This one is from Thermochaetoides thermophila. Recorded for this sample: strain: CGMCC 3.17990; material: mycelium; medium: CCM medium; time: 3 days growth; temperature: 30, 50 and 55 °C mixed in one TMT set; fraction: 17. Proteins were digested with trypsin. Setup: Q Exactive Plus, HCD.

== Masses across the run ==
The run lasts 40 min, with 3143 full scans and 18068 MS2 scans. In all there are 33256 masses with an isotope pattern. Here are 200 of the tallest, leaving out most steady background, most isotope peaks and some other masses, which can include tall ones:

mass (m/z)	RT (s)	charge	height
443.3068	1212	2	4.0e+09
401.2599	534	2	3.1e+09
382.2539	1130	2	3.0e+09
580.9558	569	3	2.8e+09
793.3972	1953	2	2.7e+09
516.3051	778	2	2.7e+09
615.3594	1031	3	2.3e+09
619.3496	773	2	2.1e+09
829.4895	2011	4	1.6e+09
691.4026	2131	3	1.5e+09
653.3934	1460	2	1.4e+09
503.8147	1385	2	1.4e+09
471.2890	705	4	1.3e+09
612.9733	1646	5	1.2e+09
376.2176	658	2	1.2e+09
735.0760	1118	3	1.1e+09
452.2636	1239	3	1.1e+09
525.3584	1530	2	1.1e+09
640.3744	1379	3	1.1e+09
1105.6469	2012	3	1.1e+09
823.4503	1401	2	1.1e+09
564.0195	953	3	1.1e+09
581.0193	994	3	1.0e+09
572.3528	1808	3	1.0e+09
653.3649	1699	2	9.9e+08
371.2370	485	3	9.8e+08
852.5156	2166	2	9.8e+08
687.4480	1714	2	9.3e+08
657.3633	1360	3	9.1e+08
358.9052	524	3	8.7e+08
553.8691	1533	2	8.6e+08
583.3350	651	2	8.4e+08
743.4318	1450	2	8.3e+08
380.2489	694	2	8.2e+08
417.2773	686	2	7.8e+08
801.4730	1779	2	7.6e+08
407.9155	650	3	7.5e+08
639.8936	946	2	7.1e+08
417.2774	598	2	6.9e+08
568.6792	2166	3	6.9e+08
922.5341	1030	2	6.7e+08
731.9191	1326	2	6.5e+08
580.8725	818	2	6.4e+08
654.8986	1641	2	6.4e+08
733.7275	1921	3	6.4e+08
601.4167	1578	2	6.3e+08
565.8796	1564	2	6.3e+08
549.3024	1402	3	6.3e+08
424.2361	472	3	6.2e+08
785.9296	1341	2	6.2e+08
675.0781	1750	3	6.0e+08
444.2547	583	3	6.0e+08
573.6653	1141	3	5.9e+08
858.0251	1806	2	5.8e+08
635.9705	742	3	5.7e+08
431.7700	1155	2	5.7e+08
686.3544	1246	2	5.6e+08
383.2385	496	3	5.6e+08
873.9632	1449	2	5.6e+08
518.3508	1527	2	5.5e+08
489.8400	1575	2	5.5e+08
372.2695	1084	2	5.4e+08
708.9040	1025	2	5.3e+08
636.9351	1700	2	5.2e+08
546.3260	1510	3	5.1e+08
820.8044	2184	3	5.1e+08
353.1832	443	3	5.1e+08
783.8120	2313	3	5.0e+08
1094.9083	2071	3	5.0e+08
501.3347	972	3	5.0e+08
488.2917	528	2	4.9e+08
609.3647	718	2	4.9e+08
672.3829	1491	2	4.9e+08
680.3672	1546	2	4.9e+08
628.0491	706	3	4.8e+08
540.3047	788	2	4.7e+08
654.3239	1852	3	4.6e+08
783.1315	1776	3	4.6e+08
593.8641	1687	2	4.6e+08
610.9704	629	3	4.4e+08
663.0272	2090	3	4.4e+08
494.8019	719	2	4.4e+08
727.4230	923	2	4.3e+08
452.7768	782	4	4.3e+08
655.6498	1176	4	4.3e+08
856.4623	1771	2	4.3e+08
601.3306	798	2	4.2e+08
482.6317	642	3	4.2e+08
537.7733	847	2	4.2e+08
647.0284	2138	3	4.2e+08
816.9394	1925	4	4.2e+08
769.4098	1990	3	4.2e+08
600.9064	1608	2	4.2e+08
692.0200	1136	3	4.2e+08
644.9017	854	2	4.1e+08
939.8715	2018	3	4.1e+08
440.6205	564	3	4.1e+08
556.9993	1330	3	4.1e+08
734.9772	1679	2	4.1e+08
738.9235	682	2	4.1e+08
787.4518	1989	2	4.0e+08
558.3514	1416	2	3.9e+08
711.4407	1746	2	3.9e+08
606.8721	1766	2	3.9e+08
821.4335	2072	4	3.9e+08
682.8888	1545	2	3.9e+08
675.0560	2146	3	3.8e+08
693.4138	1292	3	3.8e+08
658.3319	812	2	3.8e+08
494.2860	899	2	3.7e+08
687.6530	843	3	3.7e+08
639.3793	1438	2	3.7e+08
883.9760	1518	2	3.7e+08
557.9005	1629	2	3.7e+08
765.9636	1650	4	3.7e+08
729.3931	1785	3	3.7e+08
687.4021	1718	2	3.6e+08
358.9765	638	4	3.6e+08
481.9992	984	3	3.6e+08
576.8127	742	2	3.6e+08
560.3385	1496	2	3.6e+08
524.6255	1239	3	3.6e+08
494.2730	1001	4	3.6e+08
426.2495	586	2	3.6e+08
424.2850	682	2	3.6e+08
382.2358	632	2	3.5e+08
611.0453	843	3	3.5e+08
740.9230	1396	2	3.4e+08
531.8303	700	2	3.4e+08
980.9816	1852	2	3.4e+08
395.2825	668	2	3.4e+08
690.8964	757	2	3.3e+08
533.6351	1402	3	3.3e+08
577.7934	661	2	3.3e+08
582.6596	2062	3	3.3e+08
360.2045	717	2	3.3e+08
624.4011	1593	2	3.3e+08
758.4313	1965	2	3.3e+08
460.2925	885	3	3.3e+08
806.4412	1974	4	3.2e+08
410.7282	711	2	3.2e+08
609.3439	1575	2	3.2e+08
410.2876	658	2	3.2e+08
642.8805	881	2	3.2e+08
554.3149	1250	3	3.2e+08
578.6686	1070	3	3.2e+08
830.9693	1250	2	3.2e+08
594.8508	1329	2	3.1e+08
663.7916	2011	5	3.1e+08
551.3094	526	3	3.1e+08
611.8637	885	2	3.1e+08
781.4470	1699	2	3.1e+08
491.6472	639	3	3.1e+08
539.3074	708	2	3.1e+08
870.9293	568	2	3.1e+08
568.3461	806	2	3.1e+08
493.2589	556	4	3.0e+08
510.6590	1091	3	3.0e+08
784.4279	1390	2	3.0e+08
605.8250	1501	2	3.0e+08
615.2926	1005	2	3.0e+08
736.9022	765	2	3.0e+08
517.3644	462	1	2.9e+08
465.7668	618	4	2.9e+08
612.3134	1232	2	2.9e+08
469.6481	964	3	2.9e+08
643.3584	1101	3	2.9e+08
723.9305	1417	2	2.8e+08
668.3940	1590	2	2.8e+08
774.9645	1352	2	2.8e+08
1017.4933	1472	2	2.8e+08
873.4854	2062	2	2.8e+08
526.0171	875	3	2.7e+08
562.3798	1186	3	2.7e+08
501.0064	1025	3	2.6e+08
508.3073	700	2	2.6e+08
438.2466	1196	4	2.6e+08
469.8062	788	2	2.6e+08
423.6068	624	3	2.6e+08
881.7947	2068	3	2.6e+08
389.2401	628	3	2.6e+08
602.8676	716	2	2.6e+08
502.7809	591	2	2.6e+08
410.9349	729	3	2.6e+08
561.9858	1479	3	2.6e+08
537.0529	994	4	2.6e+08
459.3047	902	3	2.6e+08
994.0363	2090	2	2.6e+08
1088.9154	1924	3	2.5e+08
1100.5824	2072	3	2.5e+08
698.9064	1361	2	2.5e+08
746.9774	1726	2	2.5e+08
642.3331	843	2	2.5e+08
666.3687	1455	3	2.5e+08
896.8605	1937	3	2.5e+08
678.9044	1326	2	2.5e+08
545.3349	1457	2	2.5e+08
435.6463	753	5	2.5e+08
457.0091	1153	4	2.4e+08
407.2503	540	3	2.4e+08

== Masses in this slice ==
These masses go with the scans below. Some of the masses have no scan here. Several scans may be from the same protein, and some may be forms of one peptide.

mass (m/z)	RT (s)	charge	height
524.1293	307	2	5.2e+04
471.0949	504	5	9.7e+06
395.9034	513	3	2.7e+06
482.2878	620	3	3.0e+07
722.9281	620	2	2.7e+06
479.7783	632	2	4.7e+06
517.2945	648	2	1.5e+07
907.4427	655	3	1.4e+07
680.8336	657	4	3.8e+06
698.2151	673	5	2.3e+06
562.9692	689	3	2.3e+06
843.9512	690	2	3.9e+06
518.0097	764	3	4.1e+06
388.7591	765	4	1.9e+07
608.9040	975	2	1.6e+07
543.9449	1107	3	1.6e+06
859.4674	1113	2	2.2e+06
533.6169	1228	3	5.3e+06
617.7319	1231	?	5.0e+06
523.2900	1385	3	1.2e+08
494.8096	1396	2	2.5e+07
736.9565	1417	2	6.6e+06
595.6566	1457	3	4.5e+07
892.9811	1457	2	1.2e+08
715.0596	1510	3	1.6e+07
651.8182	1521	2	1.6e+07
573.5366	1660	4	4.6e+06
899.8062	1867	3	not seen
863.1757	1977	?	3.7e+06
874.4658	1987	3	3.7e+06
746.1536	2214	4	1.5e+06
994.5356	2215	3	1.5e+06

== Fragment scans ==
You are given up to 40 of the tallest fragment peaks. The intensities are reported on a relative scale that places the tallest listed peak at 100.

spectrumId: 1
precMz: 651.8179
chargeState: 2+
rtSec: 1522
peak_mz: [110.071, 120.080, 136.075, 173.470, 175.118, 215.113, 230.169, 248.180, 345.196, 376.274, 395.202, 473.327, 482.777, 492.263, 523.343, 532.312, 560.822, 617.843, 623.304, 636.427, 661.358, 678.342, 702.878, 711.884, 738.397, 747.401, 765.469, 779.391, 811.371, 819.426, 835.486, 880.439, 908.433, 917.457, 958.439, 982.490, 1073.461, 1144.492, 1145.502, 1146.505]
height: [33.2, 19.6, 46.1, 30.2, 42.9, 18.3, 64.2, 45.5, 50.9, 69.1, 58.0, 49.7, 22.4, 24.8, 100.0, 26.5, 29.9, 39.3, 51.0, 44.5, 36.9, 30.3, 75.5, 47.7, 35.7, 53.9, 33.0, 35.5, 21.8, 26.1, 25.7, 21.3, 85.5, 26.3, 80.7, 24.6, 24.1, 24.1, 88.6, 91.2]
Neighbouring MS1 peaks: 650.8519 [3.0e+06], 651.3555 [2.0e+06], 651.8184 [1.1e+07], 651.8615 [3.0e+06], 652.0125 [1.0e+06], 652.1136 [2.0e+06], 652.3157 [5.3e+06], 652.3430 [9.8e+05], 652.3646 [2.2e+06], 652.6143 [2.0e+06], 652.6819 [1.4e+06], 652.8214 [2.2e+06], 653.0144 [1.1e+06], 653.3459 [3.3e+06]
First choice: [TMT6plex]-DFWTEYGR
Certainty: 99%
Other candidates: none in contention
Fragment matches: b5 at 908.433; y7 at 958.439; tag ion at 230.169; y3 at 395.202; b1 at 345.196; imm. Y at 136.075; y1 at 175.118; b4 at 779.391; b3 at 678.342; b2 at 492.263; y6 at 811.371; a5 at 880.439; imm. F at 120.080; y2-NH3 at 215.113

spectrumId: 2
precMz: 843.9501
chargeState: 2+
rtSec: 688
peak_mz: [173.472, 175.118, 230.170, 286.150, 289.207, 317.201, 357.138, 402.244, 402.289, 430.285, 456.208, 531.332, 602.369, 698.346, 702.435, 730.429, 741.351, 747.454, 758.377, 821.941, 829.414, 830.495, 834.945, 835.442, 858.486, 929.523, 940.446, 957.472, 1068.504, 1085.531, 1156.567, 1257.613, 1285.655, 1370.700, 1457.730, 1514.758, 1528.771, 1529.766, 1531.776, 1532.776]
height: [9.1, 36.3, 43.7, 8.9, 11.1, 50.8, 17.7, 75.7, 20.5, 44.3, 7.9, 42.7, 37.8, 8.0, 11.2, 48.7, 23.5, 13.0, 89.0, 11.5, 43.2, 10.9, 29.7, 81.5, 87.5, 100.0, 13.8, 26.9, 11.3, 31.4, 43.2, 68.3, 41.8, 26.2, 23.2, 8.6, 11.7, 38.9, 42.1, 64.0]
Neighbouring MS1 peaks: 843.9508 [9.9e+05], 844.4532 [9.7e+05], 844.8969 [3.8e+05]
First choice: [TMT6plex]-SITAQQAPGSDVQR
Certainty: 99%
Other candidates: none in contention
Fragment matches: b7 at 929.523; y7 at 758.377; b6 at 858.486; prec-NH3++ at 835.442; y3 at 402.244; y12 at 1257.613; b1 at 317.201; b5 at 730.429; b2 at 430.285; tag ion at 230.170; y11 at 1156.567; y8 at 829.414; b3 at 531.332; b11 at 1285.655; b4 at 602.369; y1 at 175.118; y10 at 1085.531; prec-H2O++ at 834.945; y9 at 957.472; y13 at 1370.700; y7-NH3 at 741.351; a2 at 402.289; PGSD internal at 357.138; y9-NH3 at 940.446; y10-NH3 at 1068.504; a5 at 702.435; a1 at 289.207; a6 at 830.495; y2-NH3 at 286.150; PGSDV internal at 456.208

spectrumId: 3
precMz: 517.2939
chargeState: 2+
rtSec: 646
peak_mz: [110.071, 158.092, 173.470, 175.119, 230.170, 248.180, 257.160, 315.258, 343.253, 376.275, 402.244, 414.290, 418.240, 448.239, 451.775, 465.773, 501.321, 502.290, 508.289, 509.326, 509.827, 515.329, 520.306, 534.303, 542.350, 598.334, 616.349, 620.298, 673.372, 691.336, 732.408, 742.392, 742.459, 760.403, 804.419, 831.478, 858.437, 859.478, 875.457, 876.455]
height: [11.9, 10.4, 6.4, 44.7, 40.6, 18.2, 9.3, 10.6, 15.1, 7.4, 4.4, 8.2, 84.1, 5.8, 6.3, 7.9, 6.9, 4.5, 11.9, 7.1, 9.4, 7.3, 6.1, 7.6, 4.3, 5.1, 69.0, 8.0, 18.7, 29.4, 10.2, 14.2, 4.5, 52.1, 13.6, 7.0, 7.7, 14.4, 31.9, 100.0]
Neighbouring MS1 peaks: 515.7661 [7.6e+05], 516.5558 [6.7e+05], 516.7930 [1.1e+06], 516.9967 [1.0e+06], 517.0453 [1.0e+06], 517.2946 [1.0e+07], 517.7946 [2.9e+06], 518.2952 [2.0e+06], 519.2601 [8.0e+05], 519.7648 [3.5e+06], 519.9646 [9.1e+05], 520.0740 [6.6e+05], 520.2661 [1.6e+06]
First choice: [TMT6plex]-LASDGSVR
Certainty: 99%
Other candidates: none in contention
Fragment matches: y4 at 418.240; b4 at 616.349; b6 at 760.403; y1 at 175.119; tag ion at 230.170; y7 at 691.336; b5 at 673.372; b1 at 343.253; b7 at 859.478; b6-H2O at 742.392; prec-H2O++ at 508.289; a1 at 315.258; y1-NH3 at 158.092; a6 at 732.408; y2-NH3 at 257.160; b2 at 414.290; y6 at 620.298; a7 at 831.478; b3 at 501.321; b4-H2O at 598.334

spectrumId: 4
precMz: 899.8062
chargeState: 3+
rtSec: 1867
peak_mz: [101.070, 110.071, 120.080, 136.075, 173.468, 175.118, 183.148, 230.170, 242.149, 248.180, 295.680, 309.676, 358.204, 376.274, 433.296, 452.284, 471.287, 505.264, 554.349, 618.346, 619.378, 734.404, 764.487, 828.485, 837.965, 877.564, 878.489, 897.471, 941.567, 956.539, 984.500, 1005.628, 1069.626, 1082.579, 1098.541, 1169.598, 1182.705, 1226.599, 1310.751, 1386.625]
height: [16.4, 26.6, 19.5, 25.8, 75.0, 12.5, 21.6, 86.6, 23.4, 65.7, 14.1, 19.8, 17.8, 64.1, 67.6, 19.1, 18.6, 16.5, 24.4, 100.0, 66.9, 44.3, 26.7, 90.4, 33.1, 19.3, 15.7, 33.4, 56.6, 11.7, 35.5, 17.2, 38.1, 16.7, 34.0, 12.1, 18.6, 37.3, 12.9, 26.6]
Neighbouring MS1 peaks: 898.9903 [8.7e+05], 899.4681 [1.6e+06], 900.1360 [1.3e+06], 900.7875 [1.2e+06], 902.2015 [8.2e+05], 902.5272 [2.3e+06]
First choice: [TMT6plex]-M[Oxidation]QIPLIQLQC[Carbamidomethyl]GANSYDWGK[TMT6plex] as its M+1 isotope
Certainty: 99%
Other candidates: none in contention
Fragment matches: b3 at 618.346; b5 at 828.485; tag ion at 230.170; y2 at 433.296; y3 at 619.378; y1 at 376.274; b6 at 941.567; y4 at 734.404; b7 at 1069.626; y9 at 1226.599; y6 at 984.500; y7 at 1098.541; y5 at 897.471; b5-CH4SO at 764.487; y10 at 1386.625; imm. Y at 136.075; b3-CH4SO at 554.349; QI internal at 242.149; b6-CH4SO at 877.564; QIPL internal at 452.284; b8 at 1182.705; b7-CH4SO at 1005.628; b2 at 505.264; imm. Q at 101.070

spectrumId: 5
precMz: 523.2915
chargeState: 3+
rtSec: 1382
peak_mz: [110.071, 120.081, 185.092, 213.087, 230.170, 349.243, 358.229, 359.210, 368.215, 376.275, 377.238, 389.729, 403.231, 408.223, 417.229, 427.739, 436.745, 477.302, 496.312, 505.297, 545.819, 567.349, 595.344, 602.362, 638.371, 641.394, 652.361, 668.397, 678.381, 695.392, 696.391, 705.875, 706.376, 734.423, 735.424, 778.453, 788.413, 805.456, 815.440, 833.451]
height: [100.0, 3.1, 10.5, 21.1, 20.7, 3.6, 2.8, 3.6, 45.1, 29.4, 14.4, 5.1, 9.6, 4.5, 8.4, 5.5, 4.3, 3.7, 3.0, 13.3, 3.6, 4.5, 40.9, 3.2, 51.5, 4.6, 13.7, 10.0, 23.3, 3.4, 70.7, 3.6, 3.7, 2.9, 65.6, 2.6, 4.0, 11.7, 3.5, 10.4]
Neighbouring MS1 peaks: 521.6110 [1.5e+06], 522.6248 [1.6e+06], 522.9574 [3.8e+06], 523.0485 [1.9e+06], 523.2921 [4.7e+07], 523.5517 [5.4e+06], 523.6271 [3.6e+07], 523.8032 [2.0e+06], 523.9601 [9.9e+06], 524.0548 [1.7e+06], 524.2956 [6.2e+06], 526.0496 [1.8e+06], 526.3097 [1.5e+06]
First choice: [TMT6plex]-FFATHPDFK[TMT6plex]
Certainty: 99%
Other candidates: none in contention
Fragment matches: imm. H at 110.071; b4 at 696.391; y4 at 735.424; y3 at 638.371; y4++ at 368.215; b3 at 595.344; y1 at 376.275; b4-H2O at 678.381; PD internal at 213.087; tag ion at 230.170; b1 at 377.238; a5 at 805.456; PD-CO internal at 185.092; b5 at 833.451; a4 at 668.397; b5++ at 417.229; y5-H2O++ at 427.739; a3 at 567.349; b5-H2O++ at 408.223; y5++ at 436.745; y4-H2O++ at 359.210; a1 at 349.243; b5-H2O at 815.440; imm. F at 120.081; a2 at 496.312
Apparently also in the isolation window: [TMT6plex]-AGFPEGVINVVHGAHK[TMT6plex] (4+, m/z 523.30): b2 at 358.229; b3 at 505.297; y4 at 641.394; y5 at 778.453; b6 at 788.413

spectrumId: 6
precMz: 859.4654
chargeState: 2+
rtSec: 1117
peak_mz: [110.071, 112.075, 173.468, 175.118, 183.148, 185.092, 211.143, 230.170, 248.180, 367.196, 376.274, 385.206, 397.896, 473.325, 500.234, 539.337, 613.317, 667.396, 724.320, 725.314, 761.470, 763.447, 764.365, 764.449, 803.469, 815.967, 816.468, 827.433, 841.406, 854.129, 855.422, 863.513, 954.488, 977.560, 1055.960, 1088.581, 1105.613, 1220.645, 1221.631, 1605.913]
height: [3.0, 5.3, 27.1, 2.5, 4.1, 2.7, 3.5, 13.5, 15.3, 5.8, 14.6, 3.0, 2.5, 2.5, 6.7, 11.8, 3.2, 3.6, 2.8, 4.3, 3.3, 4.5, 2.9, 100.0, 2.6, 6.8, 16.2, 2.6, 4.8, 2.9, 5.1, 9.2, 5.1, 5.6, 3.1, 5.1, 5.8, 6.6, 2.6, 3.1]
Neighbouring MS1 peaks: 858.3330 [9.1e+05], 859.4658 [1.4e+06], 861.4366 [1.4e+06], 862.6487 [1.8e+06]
First choice: LPSSLDQNVPQYK[TMT6plex]
Certainty: 99%
Other candidates: none in contention
Fragment matches: y4 at 764.449; y1 at 376.274; tag ion at 230.170; y2 at 539.337; y5 at 863.513; PSSLD internal at 500.234; y8 at 1220.645; y7 at 1105.613; b4-H2O at 367.196; y6 at 977.560; b9 at 954.488; b8 at 855.422; y7-NH3 at 1088.581; a2 at 183.148; y3 at 667.396; b2 at 211.143; b6 at 613.317; b4 at 385.206; PS internal at 185.092

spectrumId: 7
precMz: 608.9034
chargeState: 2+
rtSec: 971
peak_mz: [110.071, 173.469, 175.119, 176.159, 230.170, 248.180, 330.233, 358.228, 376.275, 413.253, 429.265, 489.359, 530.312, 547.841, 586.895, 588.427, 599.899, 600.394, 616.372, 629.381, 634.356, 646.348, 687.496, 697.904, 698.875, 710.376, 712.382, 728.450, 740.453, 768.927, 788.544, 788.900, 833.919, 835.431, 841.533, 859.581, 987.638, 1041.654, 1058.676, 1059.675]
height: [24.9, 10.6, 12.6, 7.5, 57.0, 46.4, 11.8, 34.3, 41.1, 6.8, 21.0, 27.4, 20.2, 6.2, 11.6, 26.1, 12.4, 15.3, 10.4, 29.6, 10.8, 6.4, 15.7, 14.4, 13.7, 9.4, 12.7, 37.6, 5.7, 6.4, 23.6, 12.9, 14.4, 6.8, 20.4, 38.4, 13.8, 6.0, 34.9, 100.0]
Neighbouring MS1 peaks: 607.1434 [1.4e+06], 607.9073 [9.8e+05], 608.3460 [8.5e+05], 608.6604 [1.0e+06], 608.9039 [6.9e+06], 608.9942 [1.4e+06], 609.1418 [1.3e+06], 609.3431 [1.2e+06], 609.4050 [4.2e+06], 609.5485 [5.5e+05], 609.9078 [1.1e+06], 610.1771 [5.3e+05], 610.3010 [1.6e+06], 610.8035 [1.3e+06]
First choice: [TMT6plex]-QATVVIK[TMT6plex]
Certainty: 99%
Other candidates: none in contention
Fragment matches: tag ion at 230.170; y1 at 376.275; y6 at 859.581; b5 at 728.450; b1 at 358.228; b4 at 629.381; y2 at 489.359; y3 at 588.427; y5 at 788.544; b2 at 429.265; b6 at 841.533; b3 at 530.312; y4 at 687.496; prec-NH3++ at 600.394; prec-H2O++ at 599.899; a1 at 330.233

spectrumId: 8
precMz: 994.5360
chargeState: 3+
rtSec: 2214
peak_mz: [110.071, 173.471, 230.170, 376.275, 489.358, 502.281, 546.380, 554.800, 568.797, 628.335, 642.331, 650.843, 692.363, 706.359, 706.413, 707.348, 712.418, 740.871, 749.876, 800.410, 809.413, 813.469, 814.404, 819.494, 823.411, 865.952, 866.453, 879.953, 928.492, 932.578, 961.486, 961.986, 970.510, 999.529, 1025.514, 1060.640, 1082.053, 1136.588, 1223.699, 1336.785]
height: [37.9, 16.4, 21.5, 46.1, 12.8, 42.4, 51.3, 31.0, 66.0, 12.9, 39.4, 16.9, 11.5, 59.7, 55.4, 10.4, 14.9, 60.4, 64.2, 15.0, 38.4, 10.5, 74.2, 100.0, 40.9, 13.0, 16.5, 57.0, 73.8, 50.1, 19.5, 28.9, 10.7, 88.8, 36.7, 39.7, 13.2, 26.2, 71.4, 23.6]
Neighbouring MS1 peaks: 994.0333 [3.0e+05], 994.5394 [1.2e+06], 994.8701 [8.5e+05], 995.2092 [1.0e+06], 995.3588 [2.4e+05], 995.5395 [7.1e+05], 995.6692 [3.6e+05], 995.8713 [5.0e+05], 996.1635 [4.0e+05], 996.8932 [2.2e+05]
First choice: [TMT6plex]-SGQPLTDAHFQSFIYQILC[Carbamidomethyl]GLK[TMT6plex]
Certainty: 99%
Other candidates: none in contention
Fragment matches: y5 at 819.494; b8 at 999.529; b13-H2O++ at 814.404; b7 at 928.492; y8 at 1223.699; b9++ at 568.797; b12++ at 749.876; b12-H2O++ at 740.871; b11++ at 706.359; b14++ at 879.953; y4 at 706.413; y3 at 546.380; y6 at 932.578; y1 at 376.275; b3 at 502.281; b13++ at 823.411; y7 at 1060.640; b10++ at 642.331; imm. H at 110.071; b16++ at 1025.514; b15++ M+1 at 961.986; b9 at 1136.588; y9 at 1336.785; tag ion at 230.170; b15++ at 961.486; b5 at 712.418; b17++ at 1082.053; y2 at 489.358; b6 at 813.469

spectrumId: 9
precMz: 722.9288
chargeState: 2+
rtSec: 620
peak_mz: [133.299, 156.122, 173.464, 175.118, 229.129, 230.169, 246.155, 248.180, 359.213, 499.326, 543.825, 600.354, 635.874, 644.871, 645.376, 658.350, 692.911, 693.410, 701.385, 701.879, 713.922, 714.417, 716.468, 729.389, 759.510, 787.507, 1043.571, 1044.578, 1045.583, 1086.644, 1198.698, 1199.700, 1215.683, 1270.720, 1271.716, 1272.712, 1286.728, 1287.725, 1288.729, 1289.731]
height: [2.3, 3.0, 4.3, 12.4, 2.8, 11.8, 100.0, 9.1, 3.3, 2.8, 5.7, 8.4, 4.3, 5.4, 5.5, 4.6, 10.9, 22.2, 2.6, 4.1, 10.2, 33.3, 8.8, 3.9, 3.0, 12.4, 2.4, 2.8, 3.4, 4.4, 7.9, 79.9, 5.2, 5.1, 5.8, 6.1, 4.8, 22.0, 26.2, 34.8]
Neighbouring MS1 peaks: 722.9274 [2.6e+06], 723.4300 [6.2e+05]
First choice: [TMT6plex]-EK[TMT6plex]APLSDAR
Certainty: 99%
Other candidates: none in contention
Fragment matches: y2 at 246.155; b7 at 1199.700; prec-NH3++ at 714.417; b3 at 787.507; y1 at 175.118; tag ion at 230.169; prec-H2O++ at 713.922; b2 at 716.468; b7++ at 600.354; y8++ at 543.825; y6 at 658.350; y8 at 1086.644; b8++ at 635.874; y7 at 729.389; b1 at 359.213; a3 at 759.510; y2-NH3 at 229.129; b5++ at 499.326

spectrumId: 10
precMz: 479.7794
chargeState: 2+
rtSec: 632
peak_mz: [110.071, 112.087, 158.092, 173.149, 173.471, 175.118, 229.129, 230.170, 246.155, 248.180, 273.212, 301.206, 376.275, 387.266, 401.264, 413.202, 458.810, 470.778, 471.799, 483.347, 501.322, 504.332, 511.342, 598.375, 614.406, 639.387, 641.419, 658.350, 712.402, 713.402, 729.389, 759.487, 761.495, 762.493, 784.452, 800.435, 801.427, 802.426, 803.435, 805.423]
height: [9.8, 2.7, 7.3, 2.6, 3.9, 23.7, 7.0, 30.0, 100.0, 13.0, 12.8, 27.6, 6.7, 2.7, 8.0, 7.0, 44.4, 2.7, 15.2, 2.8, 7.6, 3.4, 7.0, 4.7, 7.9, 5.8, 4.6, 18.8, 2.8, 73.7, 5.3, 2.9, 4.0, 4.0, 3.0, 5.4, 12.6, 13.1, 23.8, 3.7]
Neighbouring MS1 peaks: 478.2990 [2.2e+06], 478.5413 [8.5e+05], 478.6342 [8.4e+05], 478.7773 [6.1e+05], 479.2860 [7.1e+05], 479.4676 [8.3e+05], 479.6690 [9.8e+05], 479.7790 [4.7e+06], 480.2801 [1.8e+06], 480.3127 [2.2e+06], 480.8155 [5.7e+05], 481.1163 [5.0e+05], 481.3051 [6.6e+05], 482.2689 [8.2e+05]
Against scan 9, this peptide measures about 486.30 Da lighter. Recurring here: scan 9's y1, y2 and y6. Shifted by that mass: that scan's b3 to 301.206 (b1 here), b7 to 713.402 (b5 here).
First choice: [TMT6plex]-APLSDAR
Certainty: 98%
Other candidates: none in contention
Fragment matches: y2 at 246.155; b5 at 713.402; tag ion at 230.170; b1 at 301.206; y1 at 175.118; y6 at 658.350; a1 at 273.212; y1-NH3 at 158.092; y2-NH3 at 229.129; PLSD internal at 413.202; b3 at 511.342; b4 at 598.375; a3 at 483.347; imm. R-NH3 at 112.087; prec-H2O++ at 470.778

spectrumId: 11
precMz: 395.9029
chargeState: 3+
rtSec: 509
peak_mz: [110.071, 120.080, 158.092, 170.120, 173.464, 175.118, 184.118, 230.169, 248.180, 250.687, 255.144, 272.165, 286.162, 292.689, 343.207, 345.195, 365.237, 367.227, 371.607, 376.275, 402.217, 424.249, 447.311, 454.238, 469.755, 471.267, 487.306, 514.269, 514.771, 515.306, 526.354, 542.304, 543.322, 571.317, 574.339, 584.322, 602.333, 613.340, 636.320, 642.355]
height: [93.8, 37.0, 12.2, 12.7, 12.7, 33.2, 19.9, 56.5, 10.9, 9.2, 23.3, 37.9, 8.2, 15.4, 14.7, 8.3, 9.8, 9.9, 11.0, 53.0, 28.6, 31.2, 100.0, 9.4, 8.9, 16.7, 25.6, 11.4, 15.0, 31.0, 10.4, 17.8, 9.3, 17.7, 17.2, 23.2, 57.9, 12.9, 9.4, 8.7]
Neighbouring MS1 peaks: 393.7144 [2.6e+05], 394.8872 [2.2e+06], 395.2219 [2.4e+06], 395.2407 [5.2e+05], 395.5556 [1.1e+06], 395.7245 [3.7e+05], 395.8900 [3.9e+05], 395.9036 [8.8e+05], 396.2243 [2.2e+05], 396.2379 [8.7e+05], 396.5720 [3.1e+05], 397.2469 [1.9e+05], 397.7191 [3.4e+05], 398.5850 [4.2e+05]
First choice: [TMT6plex]-DGLSHAK[TMT6plex]
Certainty: 99%
Other candidates: none in contention
Fragment matches: y2 at 447.311; imm. H at 110.071; b4 at 602.333; tag ion at 230.169; y1 at 376.275; b3 at 515.306; b2 at 402.217; a3 at 487.306; b4-H2O at 584.322; a4 at 574.339; y3++ at 292.689; b1 at 345.195

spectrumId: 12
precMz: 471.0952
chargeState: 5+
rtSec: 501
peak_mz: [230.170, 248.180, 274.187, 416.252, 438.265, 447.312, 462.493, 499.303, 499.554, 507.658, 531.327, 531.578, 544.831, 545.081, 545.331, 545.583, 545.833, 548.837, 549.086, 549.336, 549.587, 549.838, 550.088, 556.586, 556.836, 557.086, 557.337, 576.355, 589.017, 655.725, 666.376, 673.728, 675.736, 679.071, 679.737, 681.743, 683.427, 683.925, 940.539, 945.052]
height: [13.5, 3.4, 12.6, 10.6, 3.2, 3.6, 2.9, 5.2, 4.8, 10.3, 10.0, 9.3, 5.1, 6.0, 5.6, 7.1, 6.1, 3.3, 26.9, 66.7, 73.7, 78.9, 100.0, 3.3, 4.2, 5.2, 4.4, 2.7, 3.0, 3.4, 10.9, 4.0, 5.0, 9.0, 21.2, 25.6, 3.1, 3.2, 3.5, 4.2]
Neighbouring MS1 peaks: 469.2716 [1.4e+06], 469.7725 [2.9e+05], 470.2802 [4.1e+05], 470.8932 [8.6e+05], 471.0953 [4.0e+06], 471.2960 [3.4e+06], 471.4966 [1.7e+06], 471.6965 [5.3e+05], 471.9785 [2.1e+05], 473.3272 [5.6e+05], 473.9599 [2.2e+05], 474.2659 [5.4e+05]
First choice: none found

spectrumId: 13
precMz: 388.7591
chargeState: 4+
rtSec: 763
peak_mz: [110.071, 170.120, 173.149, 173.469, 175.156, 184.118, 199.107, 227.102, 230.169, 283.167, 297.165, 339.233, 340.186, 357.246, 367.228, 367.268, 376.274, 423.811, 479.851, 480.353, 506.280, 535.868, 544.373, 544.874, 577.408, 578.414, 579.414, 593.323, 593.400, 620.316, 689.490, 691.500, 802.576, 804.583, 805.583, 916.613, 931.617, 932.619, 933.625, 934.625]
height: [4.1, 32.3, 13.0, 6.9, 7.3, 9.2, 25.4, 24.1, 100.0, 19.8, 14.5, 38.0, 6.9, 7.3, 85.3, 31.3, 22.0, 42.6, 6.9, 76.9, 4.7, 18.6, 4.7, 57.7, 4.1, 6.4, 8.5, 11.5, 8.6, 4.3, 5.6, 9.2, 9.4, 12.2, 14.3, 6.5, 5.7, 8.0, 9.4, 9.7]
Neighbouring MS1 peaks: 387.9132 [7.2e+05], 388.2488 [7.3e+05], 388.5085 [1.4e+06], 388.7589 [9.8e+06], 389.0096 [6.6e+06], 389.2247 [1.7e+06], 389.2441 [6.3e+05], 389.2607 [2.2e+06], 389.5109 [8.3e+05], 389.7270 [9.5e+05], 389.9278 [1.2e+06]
First choice: [TMT6plex]-HPELLK[TMT6plex]K[TMT6plex]
Certainty: 99%
Other candidates: none in contention
Fragment matches: tag ion at 230.169; b1 at 367.228; y4++ at 480.353; y5++ at 544.874; y3++ at 423.811; a1 at 339.233; y2++ at 367.268; PE-CO internal at 199.107; PE internal at 227.102; y1 at 376.274; y5-H2O++ at 535.868; b3++ at 297.165; b3 at 593.323; b1++ at 184.118; y6++ at 593.400; PEL internal at 340.186; imm. H at 110.071

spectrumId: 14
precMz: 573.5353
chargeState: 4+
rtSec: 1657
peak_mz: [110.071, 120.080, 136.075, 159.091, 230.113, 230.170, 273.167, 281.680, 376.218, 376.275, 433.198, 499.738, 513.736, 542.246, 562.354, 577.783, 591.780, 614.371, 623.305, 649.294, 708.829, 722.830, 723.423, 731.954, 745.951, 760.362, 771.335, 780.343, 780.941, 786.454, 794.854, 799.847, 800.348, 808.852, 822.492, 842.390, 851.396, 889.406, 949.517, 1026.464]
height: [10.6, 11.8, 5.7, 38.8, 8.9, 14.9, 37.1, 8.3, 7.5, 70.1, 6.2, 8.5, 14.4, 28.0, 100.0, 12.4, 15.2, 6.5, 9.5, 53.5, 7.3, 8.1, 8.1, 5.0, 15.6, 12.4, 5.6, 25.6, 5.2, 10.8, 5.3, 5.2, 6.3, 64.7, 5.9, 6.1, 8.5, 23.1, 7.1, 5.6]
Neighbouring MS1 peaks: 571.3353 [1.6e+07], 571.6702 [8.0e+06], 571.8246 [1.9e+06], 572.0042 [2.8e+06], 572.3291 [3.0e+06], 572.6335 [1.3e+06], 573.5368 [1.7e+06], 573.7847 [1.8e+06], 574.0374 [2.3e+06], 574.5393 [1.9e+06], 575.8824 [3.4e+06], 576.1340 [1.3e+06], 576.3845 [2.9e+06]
First choice: [TMT6plex]-DMFHEHGVDFDGLWK[TMT6plex]
Certainty: 99%
Other candidates: none in contention
Fragment matches: y2 at 562.354; y1 at 376.275; b12++ at 808.852; b9++ at 649.294; imm. W at 159.091; y2-NH3++ at 273.167; b7++ at 542.246; b11++ at 780.343; b5 at 889.406; b8++ at 591.780; tag ion at 230.170; b6++ at 513.736; b4 at 760.362; imm. F at 120.080; imm. H at 110.071; b3 at 623.305; y2++ at 281.680; b10++ at 722.830; b12-H2O++ M+1 at 800.348; b9+++ at 433.198; b6 at 1026.464; b11-H2O++ at 771.335; b12-H2O++ at 799.847

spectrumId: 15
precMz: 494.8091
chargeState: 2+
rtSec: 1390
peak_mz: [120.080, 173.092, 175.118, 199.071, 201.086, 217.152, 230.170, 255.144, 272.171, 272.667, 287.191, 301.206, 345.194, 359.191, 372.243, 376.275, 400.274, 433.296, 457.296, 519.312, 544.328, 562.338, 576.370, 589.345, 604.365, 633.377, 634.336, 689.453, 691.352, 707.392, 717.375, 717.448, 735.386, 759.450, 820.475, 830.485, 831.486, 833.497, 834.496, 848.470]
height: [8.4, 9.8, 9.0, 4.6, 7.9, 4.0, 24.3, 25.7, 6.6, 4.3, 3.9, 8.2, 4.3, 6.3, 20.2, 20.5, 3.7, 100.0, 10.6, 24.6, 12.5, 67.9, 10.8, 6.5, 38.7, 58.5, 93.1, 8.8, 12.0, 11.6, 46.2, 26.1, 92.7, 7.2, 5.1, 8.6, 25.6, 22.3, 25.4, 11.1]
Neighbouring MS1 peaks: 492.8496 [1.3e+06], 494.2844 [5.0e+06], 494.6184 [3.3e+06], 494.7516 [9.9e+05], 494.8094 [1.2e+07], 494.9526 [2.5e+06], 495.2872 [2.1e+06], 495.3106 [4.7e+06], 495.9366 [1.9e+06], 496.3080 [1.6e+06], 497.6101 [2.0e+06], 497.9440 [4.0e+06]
First choice: [TMT6plex]-GIGFLPR
Certainty: 90%
Other candidates: [TMT6plex]-GLGFLPR [10%]
The sequence fits with Ile and with Leu.
Fragment matches (best match): b4 at 604.365; b5 at 717.448; y2-NH3 at 255.144; tag ion at 230.170; a4 at 576.370; b3 at 457.296; y1 at 175.118; a5 at 689.453; imm. F at 120.080; y2 at 272.171; y5 at 589.345; b1 at 287.191; b2 at 400.274
Apparently also in the isolation window: [TMT6plex]-AAFDTLAEGK[TMT6plex] (3+, m/z 494.28): b2 at 372.243; y1 at 376.275; y2 at 433.296; b3 at 519.312; y3 at 562.338; y4 at 633.377; b4 at 634.336; b5 at 735.386; b6 at 848.470

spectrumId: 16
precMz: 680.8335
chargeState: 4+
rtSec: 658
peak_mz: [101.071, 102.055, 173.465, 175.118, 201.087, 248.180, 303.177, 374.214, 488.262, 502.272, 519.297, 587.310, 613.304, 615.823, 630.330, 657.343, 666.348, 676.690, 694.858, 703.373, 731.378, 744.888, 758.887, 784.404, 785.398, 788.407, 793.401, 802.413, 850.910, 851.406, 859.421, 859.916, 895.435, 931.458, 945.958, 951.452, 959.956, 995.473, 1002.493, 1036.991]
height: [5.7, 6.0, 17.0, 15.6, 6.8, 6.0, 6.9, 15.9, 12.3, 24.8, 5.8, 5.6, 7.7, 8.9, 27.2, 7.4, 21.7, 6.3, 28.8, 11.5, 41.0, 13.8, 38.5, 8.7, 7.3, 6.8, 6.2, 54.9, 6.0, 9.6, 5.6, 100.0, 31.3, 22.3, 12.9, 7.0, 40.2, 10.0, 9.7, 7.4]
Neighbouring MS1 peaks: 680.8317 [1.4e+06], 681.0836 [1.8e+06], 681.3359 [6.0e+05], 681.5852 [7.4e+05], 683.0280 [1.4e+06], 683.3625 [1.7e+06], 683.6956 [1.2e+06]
First choice: [TMT6plex]-TTSWNRPTGTGQSDAEATQQAQR
Certainty: 99%
Other candidates: none in contention
Fragment matches: b14++ at 859.916; y7 at 802.413; y6 at 731.378; b16++ at 959.956; b12++ at 758.887; b15++ at 895.435; b11++ at 694.858; y5 at 630.330; y4 at 502.272; y8 at 931.458; b10++ at 666.348; y3 at 374.214; y1 at 175.118; b6++ at 488.262; b17++ at 995.473; y9 at 1002.493; b14-NH3++ at 851.406; b9++ at 615.823; y7-H2O at 784.404; y5-NH3 at 613.304; b10-H2O++ at 657.343; b18-H2O++ at 1036.991; y18++ at 951.452; y2 at 303.177; AE internal at 201.087; b13-H2O++ at 793.401; b14-H2O++ at 850.910; imm. E at 102.055; b3 at 519.297; imm. Q at 101.071; b8++ at 587.310

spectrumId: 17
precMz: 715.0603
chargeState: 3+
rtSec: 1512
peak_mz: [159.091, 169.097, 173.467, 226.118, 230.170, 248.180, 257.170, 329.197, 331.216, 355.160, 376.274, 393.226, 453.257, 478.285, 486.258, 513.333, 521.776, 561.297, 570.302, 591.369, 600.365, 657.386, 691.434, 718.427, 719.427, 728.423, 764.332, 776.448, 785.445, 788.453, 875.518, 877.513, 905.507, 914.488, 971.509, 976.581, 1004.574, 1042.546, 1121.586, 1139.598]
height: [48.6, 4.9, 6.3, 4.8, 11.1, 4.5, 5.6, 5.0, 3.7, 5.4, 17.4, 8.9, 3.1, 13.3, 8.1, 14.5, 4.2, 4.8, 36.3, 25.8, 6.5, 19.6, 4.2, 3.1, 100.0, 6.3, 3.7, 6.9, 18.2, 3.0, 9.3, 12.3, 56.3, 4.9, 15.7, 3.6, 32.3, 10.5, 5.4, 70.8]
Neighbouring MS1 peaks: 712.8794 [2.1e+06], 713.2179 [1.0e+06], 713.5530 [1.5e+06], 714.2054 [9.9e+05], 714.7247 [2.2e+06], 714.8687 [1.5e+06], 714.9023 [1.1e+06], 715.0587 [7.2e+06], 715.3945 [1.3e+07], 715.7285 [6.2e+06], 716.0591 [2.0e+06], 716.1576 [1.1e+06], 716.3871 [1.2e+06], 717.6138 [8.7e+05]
First choice: [TMT6plex]-TFIQWVPAGEGAGSHK[TMT6plex]
Certainty: 99%
Other candidates: none in contention
Fragment matches: b4 at 719.427; y10 at 1139.598; b5 at 905.507; imm. W at 159.091; y10++ at 570.302; b6 at 1004.574; b3 at 591.369; y4 at 657.386; y6 at 785.445; y1 at 376.274; y8 at 971.509; y2 at 513.333; b2 at 478.285; a5 at 877.513; tag ion at 230.170; y9 at 1042.546; y6++ at 393.226; y8++ at 486.258; y3 at 600.365; y5 at 728.423; y2++ at 257.170; PAGE internal at 355.160; y10-H2O at 1121.586; y4++ at 329.197; y7 at 914.488; PA internal at 169.097; PAG internal at 226.118; y10-H2O++ at 561.297; y9++ at 521.776; a4 at 691.434; b1 at 331.216; a6 at 976.581

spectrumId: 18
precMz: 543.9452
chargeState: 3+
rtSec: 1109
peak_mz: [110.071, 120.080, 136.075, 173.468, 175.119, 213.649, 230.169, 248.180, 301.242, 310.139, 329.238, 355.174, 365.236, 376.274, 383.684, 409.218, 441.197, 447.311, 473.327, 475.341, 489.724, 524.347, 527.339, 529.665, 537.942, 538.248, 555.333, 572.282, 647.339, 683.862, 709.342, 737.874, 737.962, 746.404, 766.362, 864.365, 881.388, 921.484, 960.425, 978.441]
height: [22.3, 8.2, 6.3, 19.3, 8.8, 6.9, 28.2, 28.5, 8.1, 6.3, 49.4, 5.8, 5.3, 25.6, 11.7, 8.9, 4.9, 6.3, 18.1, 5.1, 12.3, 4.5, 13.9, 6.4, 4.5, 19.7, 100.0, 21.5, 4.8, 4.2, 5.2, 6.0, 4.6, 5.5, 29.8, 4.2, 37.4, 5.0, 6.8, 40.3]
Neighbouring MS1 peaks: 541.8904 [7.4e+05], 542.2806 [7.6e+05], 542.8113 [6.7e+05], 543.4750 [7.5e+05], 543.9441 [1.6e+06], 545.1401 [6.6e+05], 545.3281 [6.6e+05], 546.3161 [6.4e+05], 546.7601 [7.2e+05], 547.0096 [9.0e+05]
First choice: [TMT6plex]-VPEPPN[Deamidated]GHYFSR
Certainty: 99%
Other candidates: none in contention
Fragment matches: b3 at 555.333; b1 at 329.238; y8 at 978.441; y7 at 881.388; y6 at 766.362; tag ion at 230.169; imm. H at 110.071; y4 at 572.282; y9++ at 538.248; a3 at 527.339; y8++ at 489.724; y6++ at 383.684; y3 at 409.218; y1 at 175.119; imm. F at 120.080; a1 at 301.242; y8-H2O at 960.425; PPN[Deamidated] internal at 310.139; imm. Y at 136.075; y5++ at 355.174; y5 at 709.342; b7 at 921.484; y7++ at 441.197; prec-H2O+++ at 537.942; y7-NH3 at 864.365

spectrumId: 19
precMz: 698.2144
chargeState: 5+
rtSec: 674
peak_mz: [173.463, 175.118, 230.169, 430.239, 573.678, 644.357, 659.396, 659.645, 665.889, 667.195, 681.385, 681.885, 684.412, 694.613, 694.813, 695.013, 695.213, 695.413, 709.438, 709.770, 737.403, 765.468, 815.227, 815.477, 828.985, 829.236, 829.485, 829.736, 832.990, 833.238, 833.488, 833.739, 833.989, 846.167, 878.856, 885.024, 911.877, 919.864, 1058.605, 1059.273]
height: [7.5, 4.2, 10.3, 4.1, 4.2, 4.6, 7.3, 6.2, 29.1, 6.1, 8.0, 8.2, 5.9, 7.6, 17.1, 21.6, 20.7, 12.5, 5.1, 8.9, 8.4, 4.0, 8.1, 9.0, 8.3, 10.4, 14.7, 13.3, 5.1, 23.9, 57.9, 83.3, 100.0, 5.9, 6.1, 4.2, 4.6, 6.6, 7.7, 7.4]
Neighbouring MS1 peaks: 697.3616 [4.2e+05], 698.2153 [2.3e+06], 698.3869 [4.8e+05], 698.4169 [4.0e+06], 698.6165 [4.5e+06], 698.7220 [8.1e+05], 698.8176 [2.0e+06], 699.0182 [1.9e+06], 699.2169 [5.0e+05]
First choice: [TMT6plex]-GSK[TMT6plex]PPVK[TMT6plex]EEEK[TMT6plex]PSGPAVVPARPASR
Certainty: 90%
Other candidates: none in contention
Fragment matches: prec-NH3^5 M+1 at 695.013; prec-NH3^5 M+2 at 695.213; prec-NH3^5 at 694.813; prec-NH3^5 M+3 at 695.413; tag ion at 230.169; b11+++ M+1 at 709.770; y7-NH3 at 737.403; y14++ M+1 at 681.885; y14++ at 681.385; prec-H2O^5 at 694.613; b17+++ at 878.856; b11+++ at 709.438; b18+++ at 911.877; y1 at 175.118; b10++ at 885.024; y15+++ at 573.678; y4 at 430.239

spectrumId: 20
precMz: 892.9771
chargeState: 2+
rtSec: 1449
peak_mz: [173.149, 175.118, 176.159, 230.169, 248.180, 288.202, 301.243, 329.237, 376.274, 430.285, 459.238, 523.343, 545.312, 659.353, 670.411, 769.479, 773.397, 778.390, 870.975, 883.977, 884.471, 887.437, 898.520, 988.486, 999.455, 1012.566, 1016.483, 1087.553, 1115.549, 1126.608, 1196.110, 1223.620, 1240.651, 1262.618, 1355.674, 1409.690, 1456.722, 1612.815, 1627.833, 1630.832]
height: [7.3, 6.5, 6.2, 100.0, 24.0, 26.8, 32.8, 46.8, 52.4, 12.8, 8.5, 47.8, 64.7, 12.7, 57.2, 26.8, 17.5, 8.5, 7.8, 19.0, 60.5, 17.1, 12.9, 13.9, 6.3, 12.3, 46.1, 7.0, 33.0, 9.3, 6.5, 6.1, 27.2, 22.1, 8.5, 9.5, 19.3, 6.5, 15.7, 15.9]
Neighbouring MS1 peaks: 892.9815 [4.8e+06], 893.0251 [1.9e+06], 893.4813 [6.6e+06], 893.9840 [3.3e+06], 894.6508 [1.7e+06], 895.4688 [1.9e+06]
First choice: [TMT6plex]-VTDNNNEVFFK[TMT6plex]
Certainty: 99%
Other candidates: none in contention
Fragment matches: tag ion at 230.169; b3 at 545.312; prec-NH3++ at 884.471; y3 at 670.411; y1 at 376.274; y2 at 523.343; b1 at 329.237; b7 at 1016.483; b8 at 1115.549; a1 at 301.243; y8 at 1240.651; y4 at 769.479; b9 at 1262.618; y10 at 1456.722; prec-H2O++ at 883.977; b5 at 773.397; b6 at 887.437; a7 at 988.486; y5 at 898.520; b2 at 430.285; b4 at 659.353; y6 at 1012.566; b10 at 1409.690; y7 at 1126.608; y9 at 1355.674; a8 at 1087.553; b7-NH3 at 999.455; y8-NH3 at 1223.620

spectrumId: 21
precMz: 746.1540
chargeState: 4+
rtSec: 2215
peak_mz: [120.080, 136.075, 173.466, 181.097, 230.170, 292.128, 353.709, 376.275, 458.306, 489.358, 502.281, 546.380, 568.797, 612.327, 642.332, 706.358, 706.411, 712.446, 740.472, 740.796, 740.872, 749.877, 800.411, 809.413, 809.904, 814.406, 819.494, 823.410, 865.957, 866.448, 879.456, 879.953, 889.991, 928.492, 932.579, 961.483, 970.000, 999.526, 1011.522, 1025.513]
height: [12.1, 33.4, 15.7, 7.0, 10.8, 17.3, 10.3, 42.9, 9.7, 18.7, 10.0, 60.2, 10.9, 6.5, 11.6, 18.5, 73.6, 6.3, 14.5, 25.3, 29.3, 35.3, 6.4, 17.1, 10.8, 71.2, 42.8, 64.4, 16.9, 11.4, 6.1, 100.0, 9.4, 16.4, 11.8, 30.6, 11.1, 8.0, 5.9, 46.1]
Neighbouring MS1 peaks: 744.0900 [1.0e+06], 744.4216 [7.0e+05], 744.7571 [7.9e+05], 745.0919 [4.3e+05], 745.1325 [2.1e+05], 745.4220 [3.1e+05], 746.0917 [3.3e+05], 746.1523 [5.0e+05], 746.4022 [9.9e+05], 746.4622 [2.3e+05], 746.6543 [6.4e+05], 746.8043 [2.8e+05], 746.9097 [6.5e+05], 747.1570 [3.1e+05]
The same neutral mass as scan 8, in a different charge state and at about the same time. The peaks in common include scan 8's b15++, b16++, y1, y2, y3, y4, y5 and y6.
First choice: [TMT6plex]-SGQPLTDAHFQSFIYQILC[Carbamidomethyl]GLK[TMT6plex]
Certainty: 99%
Other candidates: none in contention
Fragment matches: b14++ at 879.953; y4 at 706.411; b13-H2O++ at 814.406; b13++ at 823.410; y3 at 546.380; b16++ at 1025.513; y1 at 376.275; y5 at 819.494; b12++ at 749.877; imm. Y at 136.075; b15++ at 961.483; b12-H2O++ at 740.872; y2 at 489.358; b11++ at 706.358; YQ internal at 292.128; b7 at 928.492; imm. F at 120.080; y6 at 932.579; b10++ at 642.332; b9++ at 568.797; tag ion at 230.170; y4++ at 353.709; b3 at 502.281; b8 at 999.526

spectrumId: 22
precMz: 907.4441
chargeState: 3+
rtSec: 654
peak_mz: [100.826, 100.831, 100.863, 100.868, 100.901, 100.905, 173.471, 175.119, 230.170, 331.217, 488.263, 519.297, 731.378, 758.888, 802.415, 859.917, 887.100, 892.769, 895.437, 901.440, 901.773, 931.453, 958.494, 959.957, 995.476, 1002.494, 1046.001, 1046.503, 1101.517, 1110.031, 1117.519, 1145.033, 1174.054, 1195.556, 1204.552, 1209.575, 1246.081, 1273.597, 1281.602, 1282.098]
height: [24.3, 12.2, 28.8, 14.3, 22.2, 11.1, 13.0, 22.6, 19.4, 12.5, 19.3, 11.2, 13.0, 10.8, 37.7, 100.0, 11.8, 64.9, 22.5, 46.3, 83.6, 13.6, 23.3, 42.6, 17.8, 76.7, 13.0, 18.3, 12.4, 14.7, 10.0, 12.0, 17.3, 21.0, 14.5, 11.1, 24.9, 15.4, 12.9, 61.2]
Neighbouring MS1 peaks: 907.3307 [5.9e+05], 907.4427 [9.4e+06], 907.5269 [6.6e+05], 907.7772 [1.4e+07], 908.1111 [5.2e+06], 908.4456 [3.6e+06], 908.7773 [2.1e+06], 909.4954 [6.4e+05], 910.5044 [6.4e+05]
Same neutral mass as scan 16, in a different charge state and at about the same time. Recurring here: scan 16's b15++, b16++, b17++, y1, y6, y7, y8 and y9.
First choice: [TMT6plex]-TTSWNRPTGTGQSDAEATQQAQR
Certainty: 99%
Other candidates: none in contention
Fragment matches: b14++ at 859.917; prec-NH3+++ at 901.773; y9 at 1002.494; prec-H2O+++ at 901.440; b16++ at 959.957; y7 at 802.415; b6-NH3 at 958.494; y1 at 175.119; b15++ at 895.437; y22++ at 1195.556; tag ion at 230.170; b6++ at 488.263; b18++ M+1 at 1046.503; b17++ at 995.476; b20++ at 1174.054; b22++ at 1273.597; b19++ at 1110.031; y11 at 1204.552; y8 at 931.453; y6 at 731.378; b18++ at 1046.001; b1 at 331.217; y20++ at 1101.517; y21++ at 1145.033; b3 at 519.297; b21++ at 1209.575; b12++ at 758.888; y10 at 1117.519

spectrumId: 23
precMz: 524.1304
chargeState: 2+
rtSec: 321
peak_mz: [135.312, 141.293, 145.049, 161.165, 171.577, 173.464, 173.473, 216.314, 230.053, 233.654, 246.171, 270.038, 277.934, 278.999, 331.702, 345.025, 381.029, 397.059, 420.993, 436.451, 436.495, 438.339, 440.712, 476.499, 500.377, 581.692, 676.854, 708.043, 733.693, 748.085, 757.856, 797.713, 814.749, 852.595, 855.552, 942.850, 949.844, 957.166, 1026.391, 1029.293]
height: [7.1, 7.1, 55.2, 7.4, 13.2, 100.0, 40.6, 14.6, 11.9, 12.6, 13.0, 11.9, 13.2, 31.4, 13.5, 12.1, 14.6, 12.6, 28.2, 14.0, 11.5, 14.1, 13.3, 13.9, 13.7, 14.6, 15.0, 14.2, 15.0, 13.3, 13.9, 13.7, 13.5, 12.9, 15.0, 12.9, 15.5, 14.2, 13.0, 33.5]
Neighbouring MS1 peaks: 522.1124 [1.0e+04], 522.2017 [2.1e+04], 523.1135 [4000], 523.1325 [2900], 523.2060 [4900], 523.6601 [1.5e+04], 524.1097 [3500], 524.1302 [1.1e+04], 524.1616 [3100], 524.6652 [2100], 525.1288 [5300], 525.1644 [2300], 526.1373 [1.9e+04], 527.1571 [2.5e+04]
First choice: none found

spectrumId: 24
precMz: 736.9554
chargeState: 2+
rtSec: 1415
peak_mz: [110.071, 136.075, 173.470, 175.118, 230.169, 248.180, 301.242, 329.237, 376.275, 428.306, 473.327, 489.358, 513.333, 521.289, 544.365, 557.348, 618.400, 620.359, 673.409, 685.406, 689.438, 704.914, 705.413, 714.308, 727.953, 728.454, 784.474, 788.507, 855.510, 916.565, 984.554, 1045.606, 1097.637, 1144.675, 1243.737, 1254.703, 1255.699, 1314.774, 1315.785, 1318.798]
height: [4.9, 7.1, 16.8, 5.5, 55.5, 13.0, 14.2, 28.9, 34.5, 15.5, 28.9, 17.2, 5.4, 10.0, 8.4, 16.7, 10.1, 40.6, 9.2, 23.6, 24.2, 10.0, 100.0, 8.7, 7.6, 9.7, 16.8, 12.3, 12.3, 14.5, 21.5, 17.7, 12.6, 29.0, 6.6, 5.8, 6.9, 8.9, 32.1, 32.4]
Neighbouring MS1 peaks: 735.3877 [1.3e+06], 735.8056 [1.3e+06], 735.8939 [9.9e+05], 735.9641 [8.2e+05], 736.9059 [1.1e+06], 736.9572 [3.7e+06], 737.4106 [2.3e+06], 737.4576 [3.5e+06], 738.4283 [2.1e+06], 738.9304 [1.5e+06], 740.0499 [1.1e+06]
First choice: [TMT6plex]-VVEQVAELK[TMT6plex]
Certainty: 99%
Other candidates: none in contention
Fragment matches: tag ion at 230.169; y1 at 376.275; y8 at 1144.675; b1 at 329.237; y4 at 689.438; b4 at 685.406; b7 at 984.554; y7 at 1045.606; y2 at 489.358; b5 at 784.474; b3 at 557.348; b2 at 428.306; y6 at 916.565; a1 at 301.242; b8 at 1097.637; y5 at 788.507; b6 at 855.510; y3 at 618.400; prec-H2O++ M+1 at 728.454; prec-H2O++ at 727.953

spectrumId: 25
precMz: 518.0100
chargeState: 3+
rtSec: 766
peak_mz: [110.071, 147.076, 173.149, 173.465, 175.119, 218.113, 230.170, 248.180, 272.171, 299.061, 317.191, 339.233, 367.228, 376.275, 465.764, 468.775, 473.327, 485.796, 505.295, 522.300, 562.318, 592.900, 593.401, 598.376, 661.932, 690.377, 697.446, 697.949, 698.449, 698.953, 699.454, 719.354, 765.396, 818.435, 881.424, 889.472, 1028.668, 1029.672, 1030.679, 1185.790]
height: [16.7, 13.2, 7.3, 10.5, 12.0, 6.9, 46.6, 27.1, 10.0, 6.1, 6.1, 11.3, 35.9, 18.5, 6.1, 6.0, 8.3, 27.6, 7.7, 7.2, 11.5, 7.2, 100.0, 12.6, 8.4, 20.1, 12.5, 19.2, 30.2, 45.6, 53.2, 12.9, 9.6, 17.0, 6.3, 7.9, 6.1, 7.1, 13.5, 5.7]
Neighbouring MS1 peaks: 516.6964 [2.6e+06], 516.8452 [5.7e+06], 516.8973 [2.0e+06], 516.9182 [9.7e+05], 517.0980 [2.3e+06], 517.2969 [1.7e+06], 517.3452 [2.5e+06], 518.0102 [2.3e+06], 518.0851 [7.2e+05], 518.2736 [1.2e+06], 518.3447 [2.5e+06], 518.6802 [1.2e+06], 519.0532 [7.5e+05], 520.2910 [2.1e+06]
The same neutral mass as scan 13, at another charge and at about the same time. The peaks in common include scan 13's b1, y1 and y6++.
First choice: [TMT6plex]-HPELLK[TMT6plex]K[TMT6plex]
Certainty: 70%
Other candidates: none in contention
Fragment matches: y6++ at 593.401; tag ion at 230.170; b1 at 367.228; y1 at 376.275; imm. H at 110.071; a1 at 339.233; y6 at 1185.790

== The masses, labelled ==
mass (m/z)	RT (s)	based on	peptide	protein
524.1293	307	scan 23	not assigned	-
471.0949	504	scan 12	not assigned	-
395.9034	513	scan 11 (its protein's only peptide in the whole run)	[TMT6plex]-DGLSHAK[TMT6plex]	Putative GTPase activating protein (G0SBT4) (rests on one peptide)
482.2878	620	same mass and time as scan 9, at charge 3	[TMT6plex]-EK[TMT6plex]APLSDAR	Altered inheritance of mitochondria protein 21 (G0SAM1)
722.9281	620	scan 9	[TMT6plex]-EK[TMT6plex]APLSDAR	Altered inheritance of mitochondria protein 21 (G0SAM1)
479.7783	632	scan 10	[TMT6plex]-APLSDAR	Altered inheritance of mitochondria protein 21 (G0SAM1)
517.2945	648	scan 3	[TMT6plex]-LASDGSVR	Putative FAD binding protein (G0S8K4)
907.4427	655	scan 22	[TMT6plex]-TTSWNRPTGTGQSDAEATQQAQR	RSP5
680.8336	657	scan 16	[TMT6plex]-TTSWNRPTGTGQSDAEATQQAQR	RSP5
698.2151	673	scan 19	[TMT6plex]-GSK[TMT6plex]PPVK[TMT6plex]EEEK[TMT6plex]PSGPAVVPARPASR	Altered inheritance of mitochondria protein 21 (G0SAM1)
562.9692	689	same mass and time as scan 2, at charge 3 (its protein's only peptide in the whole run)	[TMT6plex]-SITAQQAPGSDVQR	DDB1- and CUL4-associated factor 13 (G0RY94) (rests on one peptide)
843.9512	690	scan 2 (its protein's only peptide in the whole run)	[TMT6plex]-SITAQQAPGSDVQR	DDB1- and CUL4-associated factor 13 (G0RY94) (rests on one peptide)
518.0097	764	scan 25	[TMT6plex]-HPELLK[TMT6plex]K[TMT6plex] (uncertain)	Altered inheritance of mitochondria protein 21 (G0SAM1), if the peptide is right
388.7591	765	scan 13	[TMT6plex]-HPELLK[TMT6plex]K[TMT6plex]	Altered inheritance of mitochondria protein 21 (G0SAM1)
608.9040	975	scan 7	[TMT6plex]-QATVVIK[TMT6plex]	Putative FAD binding protein (G0S8K4)
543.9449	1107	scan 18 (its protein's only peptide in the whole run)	[TMT6plex]-VPEPPN[Deamidated]GHYFSR	Trehalose-6-phosphate synthase-like protein (G0SBC0) (rests on one peptide)
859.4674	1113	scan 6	LPSSLDQNVPQYK[TMT6plex]	RSP5
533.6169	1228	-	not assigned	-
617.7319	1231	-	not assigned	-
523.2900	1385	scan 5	[TMT6plex]-FFATHPDFK[TMT6plex]	Phosphoglucomutase (G0S0K2)
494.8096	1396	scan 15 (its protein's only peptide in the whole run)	[TMT6plex]-GIGFLPR	Coronin (G0SFI7) (rests on one peptide)
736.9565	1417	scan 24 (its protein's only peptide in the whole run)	[TMT6plex]-VVEQVAELK[TMT6plex]	Conserved oligomeric Golgi complex subunit 4 (G0SCB4) (rests on one peptide)
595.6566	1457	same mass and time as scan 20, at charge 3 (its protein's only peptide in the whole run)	[TMT6plex]-VTDNNNEVFFK[TMT6plex]	Ubiquitin-like protein (G0SER8) (rests on one peptide)
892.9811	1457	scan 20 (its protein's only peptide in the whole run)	[TMT6plex]-VTDNNNEVFFK[TMT6plex]	Ubiquitin-like protein (G0SER8) (rests on one peptide)
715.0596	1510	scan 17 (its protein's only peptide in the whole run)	[TMT6plex]-TFIQWVPAGEGAGSHK[TMT6plex]	glutamine--tRNA ligase (G0S470) (rests on one peptide)
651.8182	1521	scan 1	[TMT6plex]-DFWTEYGR	Phosphoglucomutase (G0S0K2)
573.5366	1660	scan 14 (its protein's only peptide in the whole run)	[TMT6plex]-DMFHEHGVDFDGLWK[TMT6plex]	Uncharacterized protein (G0S2J4) (rests on one peptide)
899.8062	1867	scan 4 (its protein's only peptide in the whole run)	[TMT6plex]-M[Oxidation]QIPLIQLQC[Carbamidomethyl]GANSYDWGK[TMT6plex] as its M+1 isotope	Mannose-6-phosphate isomerase (G0SA00) (rests on one peptide)
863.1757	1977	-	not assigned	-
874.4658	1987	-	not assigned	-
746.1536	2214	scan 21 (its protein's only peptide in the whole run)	[TMT6plex]-SGQPLTDAHFQSFIYQILC[Carbamidomethyl]GLK[TMT6plex]	Mitogen-activated protein kinase (G0SEI6) (rests on one peptide)
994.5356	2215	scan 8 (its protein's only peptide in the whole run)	[TMT6plex]-SGQPLTDAHFQSFIYQILC[Carbamidomethyl]GLK[TMT6plex]	Mitogen-activated protein kinase (G0SEI6) (rests on one peptide)

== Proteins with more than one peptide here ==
- Scans 1 and 5: 2 peptides of Phosphoglucomutase (CTHT_0010310, G0S0K2, Chaetomium thermophilum). These scans cover residues 202-210 and 412-419 of its 554 residues.
- Scans 3 and 7: 2 peptides of Putative FAD binding protein (CTHT_0038400, G0S8K4, Chaetomium thermophilum). These scans cover residues 99-106 and 308-314 of its 387 residues.
- Scans 6, 16 and 22: 2 peptides of E3 ubiquitin-protein ligase RSP5 (RSP5, G0S9J5, Chaetomium thermophilum). These scans cover residues 272-294 and 430-442 of its 820 residues.
- Scans 9, 10, 13 and 19: 4 peptides of Altered inheritance of mitochondria protein 21 (CTHT_0042770, G0SAM1, Chaetomium thermophilum). These scans cover residues 257-263, 537-561 and 752-760 of its 936 residues. Scan 25 may belong here too.